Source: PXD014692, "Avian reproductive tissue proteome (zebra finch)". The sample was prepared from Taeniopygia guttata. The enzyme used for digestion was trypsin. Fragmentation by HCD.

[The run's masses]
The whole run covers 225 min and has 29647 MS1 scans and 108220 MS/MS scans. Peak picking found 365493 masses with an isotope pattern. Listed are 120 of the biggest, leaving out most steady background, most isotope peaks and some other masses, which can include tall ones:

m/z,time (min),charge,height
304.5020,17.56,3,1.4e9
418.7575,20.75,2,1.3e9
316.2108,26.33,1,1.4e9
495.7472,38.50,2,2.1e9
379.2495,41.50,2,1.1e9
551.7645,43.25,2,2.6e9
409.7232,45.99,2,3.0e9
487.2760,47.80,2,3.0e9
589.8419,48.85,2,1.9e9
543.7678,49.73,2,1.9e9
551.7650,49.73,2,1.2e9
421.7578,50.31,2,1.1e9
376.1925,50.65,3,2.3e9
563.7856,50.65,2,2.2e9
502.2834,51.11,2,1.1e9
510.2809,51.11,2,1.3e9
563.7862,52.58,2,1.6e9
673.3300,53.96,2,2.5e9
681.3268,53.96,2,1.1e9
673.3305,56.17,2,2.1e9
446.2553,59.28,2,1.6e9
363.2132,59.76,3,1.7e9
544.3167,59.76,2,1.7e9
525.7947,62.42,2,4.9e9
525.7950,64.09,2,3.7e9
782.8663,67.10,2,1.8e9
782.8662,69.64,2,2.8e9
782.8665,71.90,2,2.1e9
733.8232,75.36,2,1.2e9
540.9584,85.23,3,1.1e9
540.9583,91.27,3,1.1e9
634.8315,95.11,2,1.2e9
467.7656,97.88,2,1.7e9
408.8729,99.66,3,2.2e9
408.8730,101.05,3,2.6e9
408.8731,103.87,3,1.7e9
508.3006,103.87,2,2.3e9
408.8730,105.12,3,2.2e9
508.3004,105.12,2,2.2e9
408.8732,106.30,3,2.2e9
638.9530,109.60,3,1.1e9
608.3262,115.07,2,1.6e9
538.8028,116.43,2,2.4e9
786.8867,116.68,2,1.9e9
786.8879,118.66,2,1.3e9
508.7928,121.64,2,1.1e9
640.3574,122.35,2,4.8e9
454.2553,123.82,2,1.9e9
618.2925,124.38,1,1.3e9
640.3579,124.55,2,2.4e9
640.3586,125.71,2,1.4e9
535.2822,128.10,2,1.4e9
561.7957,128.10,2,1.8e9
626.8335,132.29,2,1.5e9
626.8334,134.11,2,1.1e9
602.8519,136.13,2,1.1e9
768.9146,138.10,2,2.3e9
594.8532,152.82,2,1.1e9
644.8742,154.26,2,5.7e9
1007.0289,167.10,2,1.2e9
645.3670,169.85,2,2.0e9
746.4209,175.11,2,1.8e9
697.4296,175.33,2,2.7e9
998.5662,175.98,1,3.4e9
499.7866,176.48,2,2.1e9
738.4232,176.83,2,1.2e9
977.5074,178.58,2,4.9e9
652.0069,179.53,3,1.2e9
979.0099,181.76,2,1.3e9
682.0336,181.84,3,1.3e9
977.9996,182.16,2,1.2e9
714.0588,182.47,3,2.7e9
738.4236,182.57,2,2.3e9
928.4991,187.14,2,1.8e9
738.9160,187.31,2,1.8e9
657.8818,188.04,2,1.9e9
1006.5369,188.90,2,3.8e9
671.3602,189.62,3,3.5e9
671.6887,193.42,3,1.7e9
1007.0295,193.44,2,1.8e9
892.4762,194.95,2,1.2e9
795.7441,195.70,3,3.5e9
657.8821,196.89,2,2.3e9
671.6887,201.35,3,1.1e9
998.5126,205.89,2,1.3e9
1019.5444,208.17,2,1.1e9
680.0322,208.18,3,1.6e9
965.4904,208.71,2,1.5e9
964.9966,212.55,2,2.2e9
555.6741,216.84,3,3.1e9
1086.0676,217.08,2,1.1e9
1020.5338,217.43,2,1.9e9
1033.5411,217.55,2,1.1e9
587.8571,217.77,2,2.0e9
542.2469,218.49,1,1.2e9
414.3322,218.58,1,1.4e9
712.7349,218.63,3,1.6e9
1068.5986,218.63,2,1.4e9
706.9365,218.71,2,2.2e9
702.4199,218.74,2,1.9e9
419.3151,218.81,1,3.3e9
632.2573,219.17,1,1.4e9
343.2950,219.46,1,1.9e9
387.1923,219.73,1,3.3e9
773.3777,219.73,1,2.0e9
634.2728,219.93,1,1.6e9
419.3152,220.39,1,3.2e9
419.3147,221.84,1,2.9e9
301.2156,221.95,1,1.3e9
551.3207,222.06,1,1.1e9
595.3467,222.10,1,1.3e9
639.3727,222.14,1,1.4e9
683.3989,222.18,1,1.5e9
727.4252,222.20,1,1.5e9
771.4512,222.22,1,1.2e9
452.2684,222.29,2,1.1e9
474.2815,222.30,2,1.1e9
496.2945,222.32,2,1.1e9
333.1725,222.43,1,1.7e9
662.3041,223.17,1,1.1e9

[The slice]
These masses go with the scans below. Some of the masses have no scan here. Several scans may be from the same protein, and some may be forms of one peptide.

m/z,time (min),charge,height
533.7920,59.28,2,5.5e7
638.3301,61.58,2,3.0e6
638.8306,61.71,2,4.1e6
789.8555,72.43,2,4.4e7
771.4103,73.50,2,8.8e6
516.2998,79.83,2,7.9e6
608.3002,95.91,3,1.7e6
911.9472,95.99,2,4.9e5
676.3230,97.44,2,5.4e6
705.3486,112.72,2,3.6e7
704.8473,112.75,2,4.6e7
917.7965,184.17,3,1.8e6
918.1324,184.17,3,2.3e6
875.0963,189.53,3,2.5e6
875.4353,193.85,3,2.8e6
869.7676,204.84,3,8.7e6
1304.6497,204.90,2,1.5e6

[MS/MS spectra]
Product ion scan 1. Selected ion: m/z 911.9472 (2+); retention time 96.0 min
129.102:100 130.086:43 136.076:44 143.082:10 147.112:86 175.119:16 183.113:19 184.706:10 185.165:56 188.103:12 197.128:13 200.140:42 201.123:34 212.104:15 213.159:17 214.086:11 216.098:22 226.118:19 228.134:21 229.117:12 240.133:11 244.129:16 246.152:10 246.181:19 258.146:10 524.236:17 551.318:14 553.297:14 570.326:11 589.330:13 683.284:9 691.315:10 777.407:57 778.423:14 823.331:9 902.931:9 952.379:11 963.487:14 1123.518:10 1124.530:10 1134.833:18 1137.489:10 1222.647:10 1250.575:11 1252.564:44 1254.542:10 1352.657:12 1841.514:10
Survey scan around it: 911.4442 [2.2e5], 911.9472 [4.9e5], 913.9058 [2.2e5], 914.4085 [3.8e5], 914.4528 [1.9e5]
Ions assigned: y1 = 147.11 | y2 = 246.18 | y5 = 551.32 | y7 = 777.41 | y8 = 963.49 | y9 = 1123.52 | y10 = 1252.56 | b2 = 228.13 | b5 = 570.33 | y1-H2O = 129.10 | y1-NH3 = 130.09 | b5-NH3 = 553.30 | b10-NH3 = 1254.54 | a2 = 200.14 | precursor-NH3(2+) = 902.93 | y9 M+1 = 1124.53
Rank 1: QVDKVEC[+57.0215]WPETGFVK with an M+1 precursor, 0.99
Source protein: Meiosis/spermiosis associated 1 (MEIG1, A0A674G8N7)

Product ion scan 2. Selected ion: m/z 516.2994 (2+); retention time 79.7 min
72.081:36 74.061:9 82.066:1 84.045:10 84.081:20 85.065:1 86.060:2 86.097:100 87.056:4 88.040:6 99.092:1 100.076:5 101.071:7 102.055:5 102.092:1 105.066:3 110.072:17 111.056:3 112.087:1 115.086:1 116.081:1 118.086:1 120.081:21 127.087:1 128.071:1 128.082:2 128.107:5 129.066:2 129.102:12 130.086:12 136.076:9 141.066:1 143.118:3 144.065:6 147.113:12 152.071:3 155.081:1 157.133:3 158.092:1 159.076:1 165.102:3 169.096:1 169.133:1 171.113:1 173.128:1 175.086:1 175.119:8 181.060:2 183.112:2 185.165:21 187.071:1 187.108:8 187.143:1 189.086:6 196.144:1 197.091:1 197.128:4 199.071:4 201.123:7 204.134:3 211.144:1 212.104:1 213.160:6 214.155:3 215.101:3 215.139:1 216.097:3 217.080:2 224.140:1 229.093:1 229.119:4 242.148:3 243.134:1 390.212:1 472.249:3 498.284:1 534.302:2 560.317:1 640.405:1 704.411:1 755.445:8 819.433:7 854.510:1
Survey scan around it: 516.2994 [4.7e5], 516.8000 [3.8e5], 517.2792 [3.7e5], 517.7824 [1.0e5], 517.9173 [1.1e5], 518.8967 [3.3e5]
Ions assigned: nothing assigned
Rank 1: no peptide assigned

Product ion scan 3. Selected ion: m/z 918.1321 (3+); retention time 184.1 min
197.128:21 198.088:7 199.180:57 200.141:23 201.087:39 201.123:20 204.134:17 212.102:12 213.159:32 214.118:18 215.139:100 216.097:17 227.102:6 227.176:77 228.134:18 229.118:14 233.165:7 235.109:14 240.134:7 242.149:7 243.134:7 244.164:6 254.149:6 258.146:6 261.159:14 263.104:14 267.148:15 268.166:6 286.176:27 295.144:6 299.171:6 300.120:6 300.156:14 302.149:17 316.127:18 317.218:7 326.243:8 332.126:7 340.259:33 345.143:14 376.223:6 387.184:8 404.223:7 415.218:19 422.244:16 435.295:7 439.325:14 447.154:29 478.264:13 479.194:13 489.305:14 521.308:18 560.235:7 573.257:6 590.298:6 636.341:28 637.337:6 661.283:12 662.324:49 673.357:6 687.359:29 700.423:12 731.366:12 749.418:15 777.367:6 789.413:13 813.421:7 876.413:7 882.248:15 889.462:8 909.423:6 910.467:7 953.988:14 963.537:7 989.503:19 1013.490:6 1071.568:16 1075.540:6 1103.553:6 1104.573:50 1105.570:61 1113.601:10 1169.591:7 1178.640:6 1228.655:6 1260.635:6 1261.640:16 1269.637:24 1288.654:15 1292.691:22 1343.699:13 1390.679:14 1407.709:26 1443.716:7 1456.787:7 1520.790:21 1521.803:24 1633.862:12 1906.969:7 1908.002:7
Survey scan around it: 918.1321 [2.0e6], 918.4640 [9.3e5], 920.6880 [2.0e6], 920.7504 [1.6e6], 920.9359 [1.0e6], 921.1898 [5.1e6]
Ions assigned: y3 = 422.24 | y4 = 521.31 | y4(2+) = 261.16 | y5 = 636.34 | y6 = 749.42 | y8 = 963.54 | y10 = 1178.64 | y11 = 1292.69 | y12 = 1407.71 | y13 = 1520.79 | y14 = 1633.86 | y16(2+) = 910.47 | y17 = 1906.97 | y17(2+) = 953.99 | y18(2+) = 989.50 | y20(2+) = 1103.55 | b2 = 215.14 | b3 = 286.18 | b4 = 415.22 | b6 = 661.28 | y12-NH3 = 1390.68 | y13-CH4SO = 1456.79 | y20-CH4SO(2+) = 1071.57 | b2-H2O = 197.13 | b3-H2O = 268.17 | int(ASG-H2O) = 198.09 | int(ASG) = 216.10 | int(DIA) = 300.16 | int(AEM) = 332.13 | int(DIAS) = 387.18 | int(AEMD) = 447.15 | y13 M+1 = 1521.80
Rank 1: TIAEMDIASGEILDNSQTLLDVM[+15.9949]KK with an M+1 precursor, 0.99
Source protein: Uncharacterized protein (A0A674GTD4)

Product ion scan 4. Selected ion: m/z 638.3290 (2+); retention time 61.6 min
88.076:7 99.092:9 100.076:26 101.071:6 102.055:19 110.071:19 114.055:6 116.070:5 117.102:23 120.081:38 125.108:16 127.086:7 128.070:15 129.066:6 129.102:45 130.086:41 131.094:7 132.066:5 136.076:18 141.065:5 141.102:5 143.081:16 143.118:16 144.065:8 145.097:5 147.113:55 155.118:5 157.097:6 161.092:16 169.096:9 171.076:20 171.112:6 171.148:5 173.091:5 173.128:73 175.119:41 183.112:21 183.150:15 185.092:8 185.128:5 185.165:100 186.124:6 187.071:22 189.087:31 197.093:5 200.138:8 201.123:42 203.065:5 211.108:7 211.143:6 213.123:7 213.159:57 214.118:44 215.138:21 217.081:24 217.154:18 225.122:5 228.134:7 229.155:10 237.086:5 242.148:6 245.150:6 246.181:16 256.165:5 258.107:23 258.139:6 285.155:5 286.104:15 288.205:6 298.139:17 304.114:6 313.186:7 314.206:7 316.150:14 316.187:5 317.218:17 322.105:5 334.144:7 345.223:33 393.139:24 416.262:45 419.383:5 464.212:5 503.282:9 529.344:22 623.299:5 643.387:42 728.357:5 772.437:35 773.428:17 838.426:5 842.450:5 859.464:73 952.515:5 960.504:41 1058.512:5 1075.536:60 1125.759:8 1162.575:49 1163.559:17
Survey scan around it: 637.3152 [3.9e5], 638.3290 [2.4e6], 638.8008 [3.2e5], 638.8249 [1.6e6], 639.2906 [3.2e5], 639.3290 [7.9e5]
Ions assigned: y1 = 175.12 | y2 = 288.21 | y3 = 345.22 | y4 = 416.26 | y5 = 529.34 | y6 = 643.39 | y7 = 772.44 | y8 = 859.46 | y9 = 960.50 | y10 = 1075.54 | y11 = 1162.58 | b2 = 201.12 | b3 = 316.15 | y10-NH3 = 1058.51 | b2-H2O = 183.11 | b3-H2O = 298.14 | a2 = 173.13 | int(LAG) = 242.15 | int(SDT-H2O) = 286.10 | int(SDT) = 304.11 | imm E = 102.06
Rank 1: LSDTSENLAGLR, 0.99
Source protein: Uncharacterized protein (A0A674GTD4)

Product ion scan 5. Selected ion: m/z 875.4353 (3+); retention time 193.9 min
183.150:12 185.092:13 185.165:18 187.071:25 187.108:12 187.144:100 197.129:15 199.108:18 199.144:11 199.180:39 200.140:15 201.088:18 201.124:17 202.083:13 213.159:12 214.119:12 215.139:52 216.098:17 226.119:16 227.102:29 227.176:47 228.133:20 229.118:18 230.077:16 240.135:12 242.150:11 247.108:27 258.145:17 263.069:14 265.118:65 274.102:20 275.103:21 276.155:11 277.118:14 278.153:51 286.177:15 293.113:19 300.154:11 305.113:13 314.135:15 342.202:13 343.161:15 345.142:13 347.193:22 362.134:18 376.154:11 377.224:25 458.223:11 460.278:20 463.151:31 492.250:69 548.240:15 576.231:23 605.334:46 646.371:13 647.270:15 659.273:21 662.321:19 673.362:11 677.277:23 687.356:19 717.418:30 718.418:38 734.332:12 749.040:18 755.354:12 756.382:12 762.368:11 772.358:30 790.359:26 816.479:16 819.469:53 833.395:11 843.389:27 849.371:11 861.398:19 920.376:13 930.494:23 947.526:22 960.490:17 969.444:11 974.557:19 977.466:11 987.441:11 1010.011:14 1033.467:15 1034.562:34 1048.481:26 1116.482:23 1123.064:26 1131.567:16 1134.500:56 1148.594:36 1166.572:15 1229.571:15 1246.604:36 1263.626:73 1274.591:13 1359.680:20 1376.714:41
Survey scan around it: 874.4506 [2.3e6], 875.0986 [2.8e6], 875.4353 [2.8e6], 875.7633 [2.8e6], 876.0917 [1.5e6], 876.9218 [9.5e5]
Ions assigned: y2 = 278.15 | y3 = 377.22 | y4 = 492.25 | y5 = 605.33 | y6 = 718.42 | y7 = 819.47 | y8 = 947.53 | y9 = 1034.56 | y10 = 1148.59 | y11 = 1263.63 | y12 = 1376.71 | b2 = 215.14 | b3 = 286.18 | b6 = 677.28 | b7 = 790.36 | b8 = 861.40 | b11 = 1134.50 | y8-NH3 = 930.49 | y10-NH3 = 1131.57 | y11-NH3 = 1246.60 | y12-NH3 = 1359.68 | b2-H2O = 197.13 | b6-H2O = 659.27 | b7-H2O = 772.36 | b8-H2O = 843.39 | b10-H2O = 987.44 | b11-H2O = 1116.48 | b12-H2O = 1229.57 | a2 = 187.14 | a7 = 762.37 | int(GE) = 187.07 | int(IL-CO) = 199.18 | int(AE) = 201.09 | int(DI-CO) = 201.12 | int(NS) = 202.08 | int(SQ) = 216.10 | int(IL) = 227.18 | int(DI) = 229.12 | int(DN) = 230.08 | int(M[+15.9949]D) = 263.07 | int(SGE) = 274.10 | int(DIA) = 300.15 | int(ILD) = 342.20 | int(LDN) = 343.16 | int(ASGE) = 345.14 | int(M[+15.9949]DI) = 376.15 | int(AEM[+15.9949]D) = 463.15
Rank 1: TIAEM[+15.9949]DIASGEILDNSQTLLDVMK with an M+1 precursor, 0.99
Source protein: Uncharacterized protein (A0A674GTD4)

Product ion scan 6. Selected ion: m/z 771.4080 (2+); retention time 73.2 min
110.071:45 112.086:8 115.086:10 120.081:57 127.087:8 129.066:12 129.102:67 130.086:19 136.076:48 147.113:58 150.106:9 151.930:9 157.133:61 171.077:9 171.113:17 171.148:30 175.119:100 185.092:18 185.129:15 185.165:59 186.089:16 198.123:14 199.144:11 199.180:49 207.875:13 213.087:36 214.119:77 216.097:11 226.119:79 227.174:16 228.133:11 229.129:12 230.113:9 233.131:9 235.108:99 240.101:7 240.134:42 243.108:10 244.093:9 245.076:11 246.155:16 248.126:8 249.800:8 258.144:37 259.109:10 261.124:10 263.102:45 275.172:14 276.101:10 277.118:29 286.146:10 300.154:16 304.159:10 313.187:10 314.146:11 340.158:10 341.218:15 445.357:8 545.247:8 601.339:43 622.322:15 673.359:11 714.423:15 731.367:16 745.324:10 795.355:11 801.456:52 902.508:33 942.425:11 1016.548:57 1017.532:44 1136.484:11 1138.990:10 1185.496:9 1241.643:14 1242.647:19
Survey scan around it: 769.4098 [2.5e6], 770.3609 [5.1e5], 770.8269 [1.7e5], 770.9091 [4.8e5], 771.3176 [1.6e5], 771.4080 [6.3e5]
Ions assigned: y1 = 175.12 | y5 = 601.34 | y6 = 714.42 | y7 = 801.46 | y8 = 902.51 | y9 = 1016.55 | y11 = 1241.64 | b2 = 185.13 | b3 = 300.15 | a2 = 157.13 | int(SLG-H2O) = 240.13 | int(SLG) = 258.14 | int(GQQ) = 314.15 | int(PQN) = 340.16 | imm R-NH3 = 112.09 | y11 M+1 = 1242.65
Rank 1: AIDPQNTSLGQQIR with an M+1 precursor, 0.98
Source protein: Uncharacterized protein (A0A674GTD4)

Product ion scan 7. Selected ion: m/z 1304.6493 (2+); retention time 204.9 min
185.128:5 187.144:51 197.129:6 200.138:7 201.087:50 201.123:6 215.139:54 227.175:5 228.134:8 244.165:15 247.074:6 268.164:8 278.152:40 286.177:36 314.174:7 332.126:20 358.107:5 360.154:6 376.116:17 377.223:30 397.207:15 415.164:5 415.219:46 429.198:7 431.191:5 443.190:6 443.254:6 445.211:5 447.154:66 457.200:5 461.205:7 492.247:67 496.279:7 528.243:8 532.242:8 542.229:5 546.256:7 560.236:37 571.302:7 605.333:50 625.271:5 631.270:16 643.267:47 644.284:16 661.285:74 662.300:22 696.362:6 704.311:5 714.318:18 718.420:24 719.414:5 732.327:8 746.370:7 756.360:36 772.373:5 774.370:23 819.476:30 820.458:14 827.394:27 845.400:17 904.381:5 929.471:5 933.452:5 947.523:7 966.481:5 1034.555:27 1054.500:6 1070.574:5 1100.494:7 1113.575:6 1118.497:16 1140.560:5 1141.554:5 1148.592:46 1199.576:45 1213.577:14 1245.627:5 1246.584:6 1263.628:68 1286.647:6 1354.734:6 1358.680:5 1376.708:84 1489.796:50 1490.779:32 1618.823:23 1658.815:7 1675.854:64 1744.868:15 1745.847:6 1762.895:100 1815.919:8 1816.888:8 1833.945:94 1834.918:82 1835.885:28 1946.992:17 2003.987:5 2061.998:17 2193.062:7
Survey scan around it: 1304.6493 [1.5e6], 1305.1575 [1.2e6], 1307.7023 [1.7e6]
Ions assigned: y2 = 278.15 | y3 = 377.22 | y4 = 492.25 | y5 = 605.33 | y6 = 718.42 | y7 = 819.48 | y8 = 947.52 | y9 = 1034.56 | y10 = 1148.59 | y11 = 1263.63 | y12 = 1376.71 | y13 = 1489.80 | y14 = 1618.82 | y15 = 1675.85 | y16 = 1762.90 | y17 = 1833.95 | y18 = 1946.99 | y19 = 2062.00 | y20 = 2193.06 | b2 = 215.14 | b3 = 286.18 | b4 = 415.22 | b5 = 546.26 | b6 = 661.29 | b7 = 774.37 | b8 = 845.40 | b11 = 1118.50 | y11-H2O = 1245.63 | y11-NH3 = 1246.58 | y12-H2O = 1358.68 | y15-NH3 = 1658.82 | y16-H2O = 1744.87 | y16-NH3 = 1745.85 | y17-H2O = 1815.92 | y17-NH3 = 1816.89 | b2-H2O = 197.13 | b3-H2O = 268.16 | b4-H2O = 397.21 | b5-H2O = 528.24 | b6-H2O = 643.27 | b7-H2O = 756.36 | b8-H2O = 827.39 | b11-H2O = 1100.49 | b12-H2O = 1213.58 | a2 = 187.14 | int(IA) = 185.13 | int(AE) = 201.09 | int(IL) = 227.18 | int(MD) = 247.07 | int(IAE) = 314.17 | int(AEM) = 332.13 | int(EMD-H2O) = 358.11 | int(EMD) = 376.12 | int(NSQT) = 431.19 | int(TLLD) = 443.25 | int(IAEM) = 445.21 | int(AEMD) = 447.15
Rank 1: TIAEMDIASGEILDNSQTLLDVMK with an M+1 precursor, 0.99
Source protein: Uncharacterized protein (A0A674GTD4)

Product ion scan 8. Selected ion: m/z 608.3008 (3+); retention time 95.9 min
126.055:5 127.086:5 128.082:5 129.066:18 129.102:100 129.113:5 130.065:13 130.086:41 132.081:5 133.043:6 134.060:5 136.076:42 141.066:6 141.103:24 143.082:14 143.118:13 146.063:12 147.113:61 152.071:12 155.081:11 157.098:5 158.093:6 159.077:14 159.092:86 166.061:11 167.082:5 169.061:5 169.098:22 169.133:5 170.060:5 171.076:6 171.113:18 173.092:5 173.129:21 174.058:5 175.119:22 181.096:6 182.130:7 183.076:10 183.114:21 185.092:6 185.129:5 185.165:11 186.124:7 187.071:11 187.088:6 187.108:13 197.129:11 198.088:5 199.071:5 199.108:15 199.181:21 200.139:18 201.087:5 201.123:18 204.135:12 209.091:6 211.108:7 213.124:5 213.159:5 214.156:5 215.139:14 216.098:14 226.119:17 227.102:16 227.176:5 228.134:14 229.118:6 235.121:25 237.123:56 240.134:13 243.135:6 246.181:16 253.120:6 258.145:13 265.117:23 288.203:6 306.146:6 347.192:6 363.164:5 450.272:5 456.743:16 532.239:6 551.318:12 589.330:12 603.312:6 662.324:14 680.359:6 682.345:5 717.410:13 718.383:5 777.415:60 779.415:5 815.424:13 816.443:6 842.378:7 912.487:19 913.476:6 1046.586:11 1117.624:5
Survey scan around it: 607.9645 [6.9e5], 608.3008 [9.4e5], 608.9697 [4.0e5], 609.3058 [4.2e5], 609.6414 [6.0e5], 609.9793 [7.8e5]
Ions assigned: y1 = 147.11 | y2 = 246.18 | y3(2+) = 197.13 | y4 = 450.27 | y5 = 551.32 | y6 = 680.36 | y7 = 777.42 | b2 = 228.13 | y1-H2O = 129.10 | y1-NH3 = 130.09 | b2-NH3 = 211.11 | b6-NH3 = 682.35 | b7-NH3 = 842.38 | a2 = 200.14 | int(TGF) = 306.15 | int(PETGF) = 532.24 | imm C(cam) = 133.04 | imm W = 159.09
Rank 1: QVDKVEC[+57.0215]WPETGFVK with an M+1 precursor, 0.98
Source protein: Meiosis/spermiosis associated 1 (MEIG1, A0A674G8N7)

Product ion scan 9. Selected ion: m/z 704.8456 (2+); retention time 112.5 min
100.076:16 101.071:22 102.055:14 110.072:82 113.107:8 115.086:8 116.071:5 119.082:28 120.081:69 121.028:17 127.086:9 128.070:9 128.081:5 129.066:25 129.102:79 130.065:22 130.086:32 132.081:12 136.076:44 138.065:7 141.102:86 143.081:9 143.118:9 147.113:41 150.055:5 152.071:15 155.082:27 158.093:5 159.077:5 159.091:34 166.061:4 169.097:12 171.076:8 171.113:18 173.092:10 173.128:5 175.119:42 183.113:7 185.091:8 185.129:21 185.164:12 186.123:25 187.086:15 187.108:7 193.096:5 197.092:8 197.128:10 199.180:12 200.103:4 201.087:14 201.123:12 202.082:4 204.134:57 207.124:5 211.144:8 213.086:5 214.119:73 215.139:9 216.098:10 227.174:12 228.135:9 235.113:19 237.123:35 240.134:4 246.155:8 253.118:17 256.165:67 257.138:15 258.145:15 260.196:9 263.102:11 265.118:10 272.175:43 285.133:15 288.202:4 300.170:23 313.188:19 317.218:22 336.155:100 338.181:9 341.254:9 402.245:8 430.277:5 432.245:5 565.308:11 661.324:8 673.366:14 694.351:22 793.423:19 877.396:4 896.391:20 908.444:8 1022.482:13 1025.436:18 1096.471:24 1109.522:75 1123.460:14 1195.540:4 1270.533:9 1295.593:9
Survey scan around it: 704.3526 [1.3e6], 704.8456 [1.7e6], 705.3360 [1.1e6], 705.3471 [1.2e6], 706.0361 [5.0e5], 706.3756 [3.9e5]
Ions assigned: y1 = 175.12 | y2 = 338.18 | y4 = 565.31 | y5 = 694.35 | y6 = 793.42 | y7 = 908.44 | y8 = 1022.48 | y9 = 1109.52 | y10 = 1295.59 | b2 = 300.17 | y1-NH3 = 158.09 | a2 = 272.18 | imm E = 102.06 | imm Y = 136.08 | imm W = 159.09
Rank 1: IWSNDVENLYR, 0.99
Source protein: Meiosis/spermiosis associated 1 (MEIG1, A0A674G8N7)

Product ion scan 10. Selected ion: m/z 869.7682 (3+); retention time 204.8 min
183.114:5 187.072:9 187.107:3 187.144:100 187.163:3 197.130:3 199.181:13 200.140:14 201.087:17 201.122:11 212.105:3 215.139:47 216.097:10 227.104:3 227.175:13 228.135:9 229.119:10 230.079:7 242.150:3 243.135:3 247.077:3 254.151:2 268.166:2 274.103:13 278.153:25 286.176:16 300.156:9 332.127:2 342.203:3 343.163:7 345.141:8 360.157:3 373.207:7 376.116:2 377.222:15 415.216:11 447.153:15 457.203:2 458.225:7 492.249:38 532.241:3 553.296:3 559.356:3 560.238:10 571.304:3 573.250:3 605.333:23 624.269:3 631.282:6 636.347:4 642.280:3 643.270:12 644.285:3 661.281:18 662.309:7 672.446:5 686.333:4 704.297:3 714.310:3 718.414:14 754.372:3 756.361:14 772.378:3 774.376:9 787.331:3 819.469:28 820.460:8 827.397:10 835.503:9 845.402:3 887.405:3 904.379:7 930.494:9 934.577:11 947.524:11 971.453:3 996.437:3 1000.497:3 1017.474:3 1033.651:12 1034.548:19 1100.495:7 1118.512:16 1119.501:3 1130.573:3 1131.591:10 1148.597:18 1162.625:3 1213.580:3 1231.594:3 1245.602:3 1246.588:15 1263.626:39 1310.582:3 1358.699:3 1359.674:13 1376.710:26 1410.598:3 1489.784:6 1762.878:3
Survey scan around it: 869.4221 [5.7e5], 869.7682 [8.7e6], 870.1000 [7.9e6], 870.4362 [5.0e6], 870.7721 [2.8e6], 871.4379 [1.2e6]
Ions assigned: y2 = 278.15 | y3 = 377.22 | y4 = 492.25 | y5 = 605.33 | y6 = 718.41 | y7 = 819.47 | y8 = 947.52 | y9 = 1034.55 | y10 = 1148.60 | y11 = 1263.63 | y12 = 1376.71 | y13 = 1489.78 | y16 = 1762.88 | b2 = 215.14 | b3 = 286.18 | b4 = 415.22 | b6 = 661.28 | b7 = 774.38 | b8 = 845.40 | b11 = 1118.51 | b12 = 1231.59 | y8-NH3 = 930.49 | y10-H2O = 1130.57 | y10-NH3 = 1131.59 | y11-H2O = 1245.60 | y11-NH3 = 1246.59 | y12-H2O = 1358.70 | y12-NH3 = 1359.67 | b2-H2O = 197.13 | b3-H2O = 268.17 | b6-H2O = 643.27 | b7-H2O = 756.36 | b8-H2O = 827.40 | b10-H2O = 971.45 | b11-H2O = 1100.50 | b12-H2O = 1213.58 | a2 = 187.14 | int(GE) = 187.07 | int(IL-CO) = 199.18 | int(AE) = 201.09 | int(DI-CO) = 201.12 | int(SQ) = 216.10 | int(IL) = 227.18 | int(DI) = 229.12 | int(DN) = 230.08 | int(EI) = 243.14 | int(MD) = 247.08 | int(SGE) = 274.10 | int(DIA) = 300.16 | int(AEM) = 332.13 | int(ILD) = 342.20 | int(LDN) = 343.16 | int(ASGE) = 345.14 | int(MDI) = 360.16 | int(EMD) = 376.12 | int(AEMD) = 447.15
Rank 1: TIAEMDIASGEILDNSQTLLDVMK, 0.99
Source protein: Uncharacterized protein (A0A674GTD4)

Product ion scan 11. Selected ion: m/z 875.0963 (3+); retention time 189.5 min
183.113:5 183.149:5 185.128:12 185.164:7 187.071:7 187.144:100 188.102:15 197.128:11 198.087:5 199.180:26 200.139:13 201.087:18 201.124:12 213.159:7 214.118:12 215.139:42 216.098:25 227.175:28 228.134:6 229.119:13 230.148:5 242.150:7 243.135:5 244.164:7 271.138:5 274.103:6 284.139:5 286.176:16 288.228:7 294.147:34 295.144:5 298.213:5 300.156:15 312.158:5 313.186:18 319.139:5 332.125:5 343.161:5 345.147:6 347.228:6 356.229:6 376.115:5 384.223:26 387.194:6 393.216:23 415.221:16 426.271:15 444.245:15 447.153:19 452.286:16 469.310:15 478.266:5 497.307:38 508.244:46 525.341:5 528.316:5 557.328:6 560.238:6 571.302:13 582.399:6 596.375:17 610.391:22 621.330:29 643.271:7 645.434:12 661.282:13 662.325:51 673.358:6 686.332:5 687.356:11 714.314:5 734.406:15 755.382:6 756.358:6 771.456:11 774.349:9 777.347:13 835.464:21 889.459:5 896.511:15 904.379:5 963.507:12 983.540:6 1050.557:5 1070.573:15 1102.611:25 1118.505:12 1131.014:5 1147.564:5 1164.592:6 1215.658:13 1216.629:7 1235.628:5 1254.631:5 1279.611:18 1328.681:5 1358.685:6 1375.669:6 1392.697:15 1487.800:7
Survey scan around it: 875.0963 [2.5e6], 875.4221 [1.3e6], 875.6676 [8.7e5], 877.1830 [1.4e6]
Against scan 10, the neutral mass is about 15.98 Da heavier. The peaks in common include scan 10's b2, b3, b4, b6 and b11. Shifted by that mass: scan 10's y3 to 393.22, y4 to 508.24, y5 to 621.33, y6 to 734.41, y7 to 835.46.
Ions assigned: y2 = 294.15 | y3 = 393.22 | y4 = 508.24 | y5 = 621.33 | y6 = 734.41 | y7 = 835.46 | y8 = 963.51 | y9 = 1050.56 | y10 = 1164.59 | y11 = 1279.61 | y12 = 1392.70 | b2 = 215.14 | b3 = 286.18 | b4 = 415.22 | b6 = 661.28 | b11 = 1118.51 | y2-CH4SO = 230.15 | y4-CH4SO = 444.25 | y5-CH4SO = 557.33 | y7-CH4SO = 771.46 | y10-NH3 = 1147.56 | y12-NH3 = 1375.67 | y13-H2O = 1487.80 | b2-H2O = 197.13 | b6-H2O = 643.27 | b7-H2O = 756.36 | a2 = 187.14 | int(ASG-H2O) = 198.09 | int(ASG) = 216.10 | int(SGE) = 274.10 | int(DIA) = 300.16 | int(AEM) = 332.13 | int(LDN) = 343.16 | int(EMD) = 376.12 | int(AEMD) = 447.15
Rank 1: TIAEMDIASGEILDNSQTLLDVM[+15.9949]K, 0.99
Source protein: Uncharacterized protein (A0A674GTD4)

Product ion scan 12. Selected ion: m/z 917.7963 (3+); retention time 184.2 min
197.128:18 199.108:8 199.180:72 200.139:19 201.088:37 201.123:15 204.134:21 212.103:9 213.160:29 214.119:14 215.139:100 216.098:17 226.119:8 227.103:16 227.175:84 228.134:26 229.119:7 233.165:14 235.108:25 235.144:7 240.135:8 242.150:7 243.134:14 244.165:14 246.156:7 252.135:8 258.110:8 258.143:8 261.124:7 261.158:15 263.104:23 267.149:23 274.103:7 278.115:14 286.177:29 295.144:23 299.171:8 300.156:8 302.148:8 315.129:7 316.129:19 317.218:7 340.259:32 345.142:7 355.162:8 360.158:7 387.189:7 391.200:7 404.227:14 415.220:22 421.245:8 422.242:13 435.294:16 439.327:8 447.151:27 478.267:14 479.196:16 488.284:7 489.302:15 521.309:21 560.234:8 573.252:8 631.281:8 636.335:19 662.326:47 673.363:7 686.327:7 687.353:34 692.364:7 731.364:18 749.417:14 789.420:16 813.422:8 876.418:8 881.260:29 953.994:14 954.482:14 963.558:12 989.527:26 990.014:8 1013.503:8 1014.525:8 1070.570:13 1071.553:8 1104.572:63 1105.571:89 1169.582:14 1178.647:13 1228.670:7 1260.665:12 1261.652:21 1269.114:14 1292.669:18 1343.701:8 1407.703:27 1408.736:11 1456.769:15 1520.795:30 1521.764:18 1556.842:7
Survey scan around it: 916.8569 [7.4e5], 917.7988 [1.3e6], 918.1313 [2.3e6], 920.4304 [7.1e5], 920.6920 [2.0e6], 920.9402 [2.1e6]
Compared with scan 11, this peptide measures about 128.10 Da heavier. Shared peaks include scan 11's b2, b3 and b4. Moved by the same mass: scan 11's y2 to 422.24 (y3 here), y3 to 521.31 (y4 here), y4 to 636.34 (y5 here), y5 to 749.42 (y6 here), y7 to 963.56 (y8 here).
Ions assigned: y3 = 422.24 | y4 = 521.31 | y4(2+) = 261.16 | y5 = 636.34 | y6 = 749.42 | y8 = 963.56 | y10 = 1178.65 | y11 = 1292.67 | y12 = 1407.70 | y13 = 1520.80 | y17(2+) = 953.99 | y18(2+) = 989.53 | y23(2+) = 1269.11 | b2 = 215.14 | b3 = 286.18 | b4 = 415.22 | b2-H2O = 197.13 | int(ASG) = 216.10 | int(SGE) = 274.10 | int(DIA) = 300.16 | int(ASGE) = 345.14 | int(MDI) = 360.16 | int(DIAS) = 387.19 | int(AEMD) = 447.15
Rank 1: TIAEMDIASGEILDNSQTLLDVM[+15.9949]KK, 0.99
Source protein: Uncharacterized protein (A0A674GTD4)

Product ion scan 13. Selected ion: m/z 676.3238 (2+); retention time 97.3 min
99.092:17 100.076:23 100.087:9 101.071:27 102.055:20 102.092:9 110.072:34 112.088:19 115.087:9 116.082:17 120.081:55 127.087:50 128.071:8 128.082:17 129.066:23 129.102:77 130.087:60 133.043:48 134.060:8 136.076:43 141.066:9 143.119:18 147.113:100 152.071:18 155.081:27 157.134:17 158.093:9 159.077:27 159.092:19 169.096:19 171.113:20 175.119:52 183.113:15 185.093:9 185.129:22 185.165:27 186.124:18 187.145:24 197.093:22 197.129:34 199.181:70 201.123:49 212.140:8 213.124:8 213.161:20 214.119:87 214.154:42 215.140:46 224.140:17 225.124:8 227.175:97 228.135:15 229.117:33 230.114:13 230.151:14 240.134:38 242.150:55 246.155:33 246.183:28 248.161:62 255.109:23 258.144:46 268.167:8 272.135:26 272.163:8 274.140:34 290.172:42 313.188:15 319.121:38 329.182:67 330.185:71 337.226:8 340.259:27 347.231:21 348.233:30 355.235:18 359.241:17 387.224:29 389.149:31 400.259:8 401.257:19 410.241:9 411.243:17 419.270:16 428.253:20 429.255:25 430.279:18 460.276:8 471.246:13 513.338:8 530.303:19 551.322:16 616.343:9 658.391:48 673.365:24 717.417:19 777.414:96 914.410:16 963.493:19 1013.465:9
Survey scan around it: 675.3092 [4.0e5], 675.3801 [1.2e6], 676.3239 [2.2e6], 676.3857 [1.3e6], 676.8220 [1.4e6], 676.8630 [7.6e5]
Ions assigned: y1 = 147.11 | y2 = 246.18 | y5 = 551.32 | y7 = 777.41 | y8 = 963.49 | b2 = 229.12 | b3 = 389.15 | y1-H2O = 129.10 | y1-NH3 = 130.09 | a2 = 201.12 | imm E = 102.06 | imm F = 120.08 | imm C(cam) = 133.04 | imm W = 159.09
Rank 1: VEC[+57.0215]WPETGFVK, 0.99
Source protein: Meiosis/spermiosis associated 1 (MEIG1, A0A674G8N7)

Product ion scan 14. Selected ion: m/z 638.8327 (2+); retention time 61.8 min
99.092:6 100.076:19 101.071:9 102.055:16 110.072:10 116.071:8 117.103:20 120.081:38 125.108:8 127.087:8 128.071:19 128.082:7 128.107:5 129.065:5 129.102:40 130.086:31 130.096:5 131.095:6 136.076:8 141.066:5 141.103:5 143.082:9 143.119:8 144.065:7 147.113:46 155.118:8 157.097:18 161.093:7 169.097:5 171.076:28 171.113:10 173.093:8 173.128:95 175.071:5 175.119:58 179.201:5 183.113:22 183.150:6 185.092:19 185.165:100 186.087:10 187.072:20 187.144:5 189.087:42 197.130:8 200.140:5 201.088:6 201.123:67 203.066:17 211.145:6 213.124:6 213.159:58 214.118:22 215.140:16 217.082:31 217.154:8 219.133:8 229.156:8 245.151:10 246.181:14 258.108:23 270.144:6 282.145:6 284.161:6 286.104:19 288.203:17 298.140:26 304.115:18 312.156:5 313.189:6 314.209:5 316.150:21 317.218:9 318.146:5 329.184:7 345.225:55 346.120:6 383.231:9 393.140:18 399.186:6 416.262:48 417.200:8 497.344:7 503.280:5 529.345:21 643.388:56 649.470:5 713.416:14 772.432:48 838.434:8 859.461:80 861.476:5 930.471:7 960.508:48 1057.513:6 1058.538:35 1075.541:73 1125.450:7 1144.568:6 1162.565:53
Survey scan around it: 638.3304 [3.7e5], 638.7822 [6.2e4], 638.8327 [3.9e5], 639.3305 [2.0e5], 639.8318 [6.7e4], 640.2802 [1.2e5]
Ions assigned: y1 = 175.12 | y2 = 288.20 | y3 = 345.23 | y4 = 416.26 | y5 = 529.35 | y6 = 643.39 | y7 = 772.43 | y8 = 859.46 | y9 = 960.51 | y10 = 1075.54 | y11 = 1162.57 | b2 = 201.12 | b3 = 316.15 | b4 = 417.20 | y11-H2O = 1144.57 | b2-H2O = 183.11 | b3-H2O = 298.14 | b4-H2O = 399.19 | a2 = 173.13 | int(AG-CO) = 101.07 | int(AG) = 129.07 | int(GL-CO) = 143.12 | int(TS-CO) = 161.09 | int(TS-H2O) = 171.08 | int(GL) = 171.11 | int(SD-CO) = 175.07 | int(TS) = 189.09 | int(SD) = 203.07 | int(DT) = 217.08 | int(SDT-H2O) = 286.10 | int(SDT) = 304.12 | imm E = 102.06
Rank 1: LSDTSENLAGLR with an M+1 precursor, 0.99
Source protein: Uncharacterized protein (A0A674GTD4)

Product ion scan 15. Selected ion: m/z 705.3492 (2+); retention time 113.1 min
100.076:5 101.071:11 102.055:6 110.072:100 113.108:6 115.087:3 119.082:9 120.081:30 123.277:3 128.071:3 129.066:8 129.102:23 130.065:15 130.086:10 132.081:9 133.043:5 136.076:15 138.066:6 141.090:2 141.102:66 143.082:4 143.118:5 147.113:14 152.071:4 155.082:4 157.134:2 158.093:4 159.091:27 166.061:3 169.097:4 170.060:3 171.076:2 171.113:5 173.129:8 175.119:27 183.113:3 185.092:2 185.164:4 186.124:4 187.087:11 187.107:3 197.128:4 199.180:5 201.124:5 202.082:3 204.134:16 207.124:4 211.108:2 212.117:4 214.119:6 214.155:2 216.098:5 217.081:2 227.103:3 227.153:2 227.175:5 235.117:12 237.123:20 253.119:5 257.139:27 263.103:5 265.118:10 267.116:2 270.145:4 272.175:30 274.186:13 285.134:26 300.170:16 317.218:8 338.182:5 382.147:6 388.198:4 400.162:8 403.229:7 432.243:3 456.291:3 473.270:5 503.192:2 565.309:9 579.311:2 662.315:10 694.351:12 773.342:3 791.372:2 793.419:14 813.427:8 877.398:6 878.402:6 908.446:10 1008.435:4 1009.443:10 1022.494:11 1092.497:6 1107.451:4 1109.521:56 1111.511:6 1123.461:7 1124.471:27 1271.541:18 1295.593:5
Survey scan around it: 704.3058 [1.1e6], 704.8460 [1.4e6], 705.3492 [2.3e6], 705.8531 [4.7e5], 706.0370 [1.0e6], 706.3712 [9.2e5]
Ions assigned: y1 = 175.12 | y2 = 338.18 | y4 = 565.31 | y5 = 694.35 | y6 = 793.42 | y7 = 908.45 | y8 = 1022.49 | y9 = 1109.52 | y10 = 1295.59 | b2 = 300.17 | y1-NH3 = 158.09 | y9-NH3 = 1092.50 | a2 = 272.18 | int(WSND) = 503.19 | imm E = 102.06 | imm Y = 136.08 | imm W = 159.09
Rank 1: IWSNDVENLYR with an M+1 precursor, 0.99
Source protein: Meiosis/spermiosis associated 1 (MEIG1, A0A674G8N7)

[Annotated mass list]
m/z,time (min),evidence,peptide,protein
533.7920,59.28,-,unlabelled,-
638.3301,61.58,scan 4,LSDTSENLAGLR,Uncharacterized protein (A0A674GTD4)
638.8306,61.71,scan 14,LSDTSENLAGLR with an M+1 precursor,Uncharacterized protein (A0A674GTD4)
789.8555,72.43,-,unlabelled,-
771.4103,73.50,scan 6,AIDPQNTSLGQQIR with an M+1 precursor,Uncharacterized protein (A0A674GTD4)
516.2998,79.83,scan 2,unlabelled,-
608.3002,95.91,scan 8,QVDKVEC[+57.0215]WPETGFVK with an M+1 precursor,MEIG1
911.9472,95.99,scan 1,QVDKVEC[+57.0215]WPETGFVK with an M+1 precursor,MEIG1
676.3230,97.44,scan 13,VEC[+57.0215]WPETGFVK,MEIG1
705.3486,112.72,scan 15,IWSNDVENLYR with an M+1 precursor,MEIG1
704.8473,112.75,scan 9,IWSNDVENLYR,MEIG1
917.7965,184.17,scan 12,TIAEMDIASGEILDNSQTLLDVM[+15.9949]KK,Uncharacterized protein (A0A674GTD4)
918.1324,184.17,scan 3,TIAEMDIASGEILDNSQTLLDVM[+15.9949]KK with an M+1 precursor,Uncharacterized protein (A0A674GTD4)
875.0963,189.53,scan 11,TIAEMDIASGEILDNSQTLLDVM[+15.9949]K,Uncharacterized protein (A0A674GTD4)
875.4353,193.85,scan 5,TIAEM[+15.9949]DIASGEILDNSQTLLDVMK with an M+1 precursor,Uncharacterized protein (A0A674GTD4)
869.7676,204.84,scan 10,TIAEMDIASGEILDNSQTLLDVMK,Uncharacterized protein (A0A674GTD4)
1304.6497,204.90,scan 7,TIAEMDIASGEILDNSQTLLDVMK with an M+1 precursor,Uncharacterized protein (A0A674GTD4)

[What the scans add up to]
- Scans 1, 8, 9, 13 and 15: 3 peptides of Meiosis/spermiosis associated 1 (MEIG1, A0A674G8N7). These scans cover residues 44-54 and 71-85 of its 116 residues.
- Scans 3, 4, 5, 6, 7, 10, 11, 12 and 14: 4 peptides of Uncharacterized protein (A0A674GTD4). These scans cover residues 346-357, 366-390 and 398-411 of its 416 residues.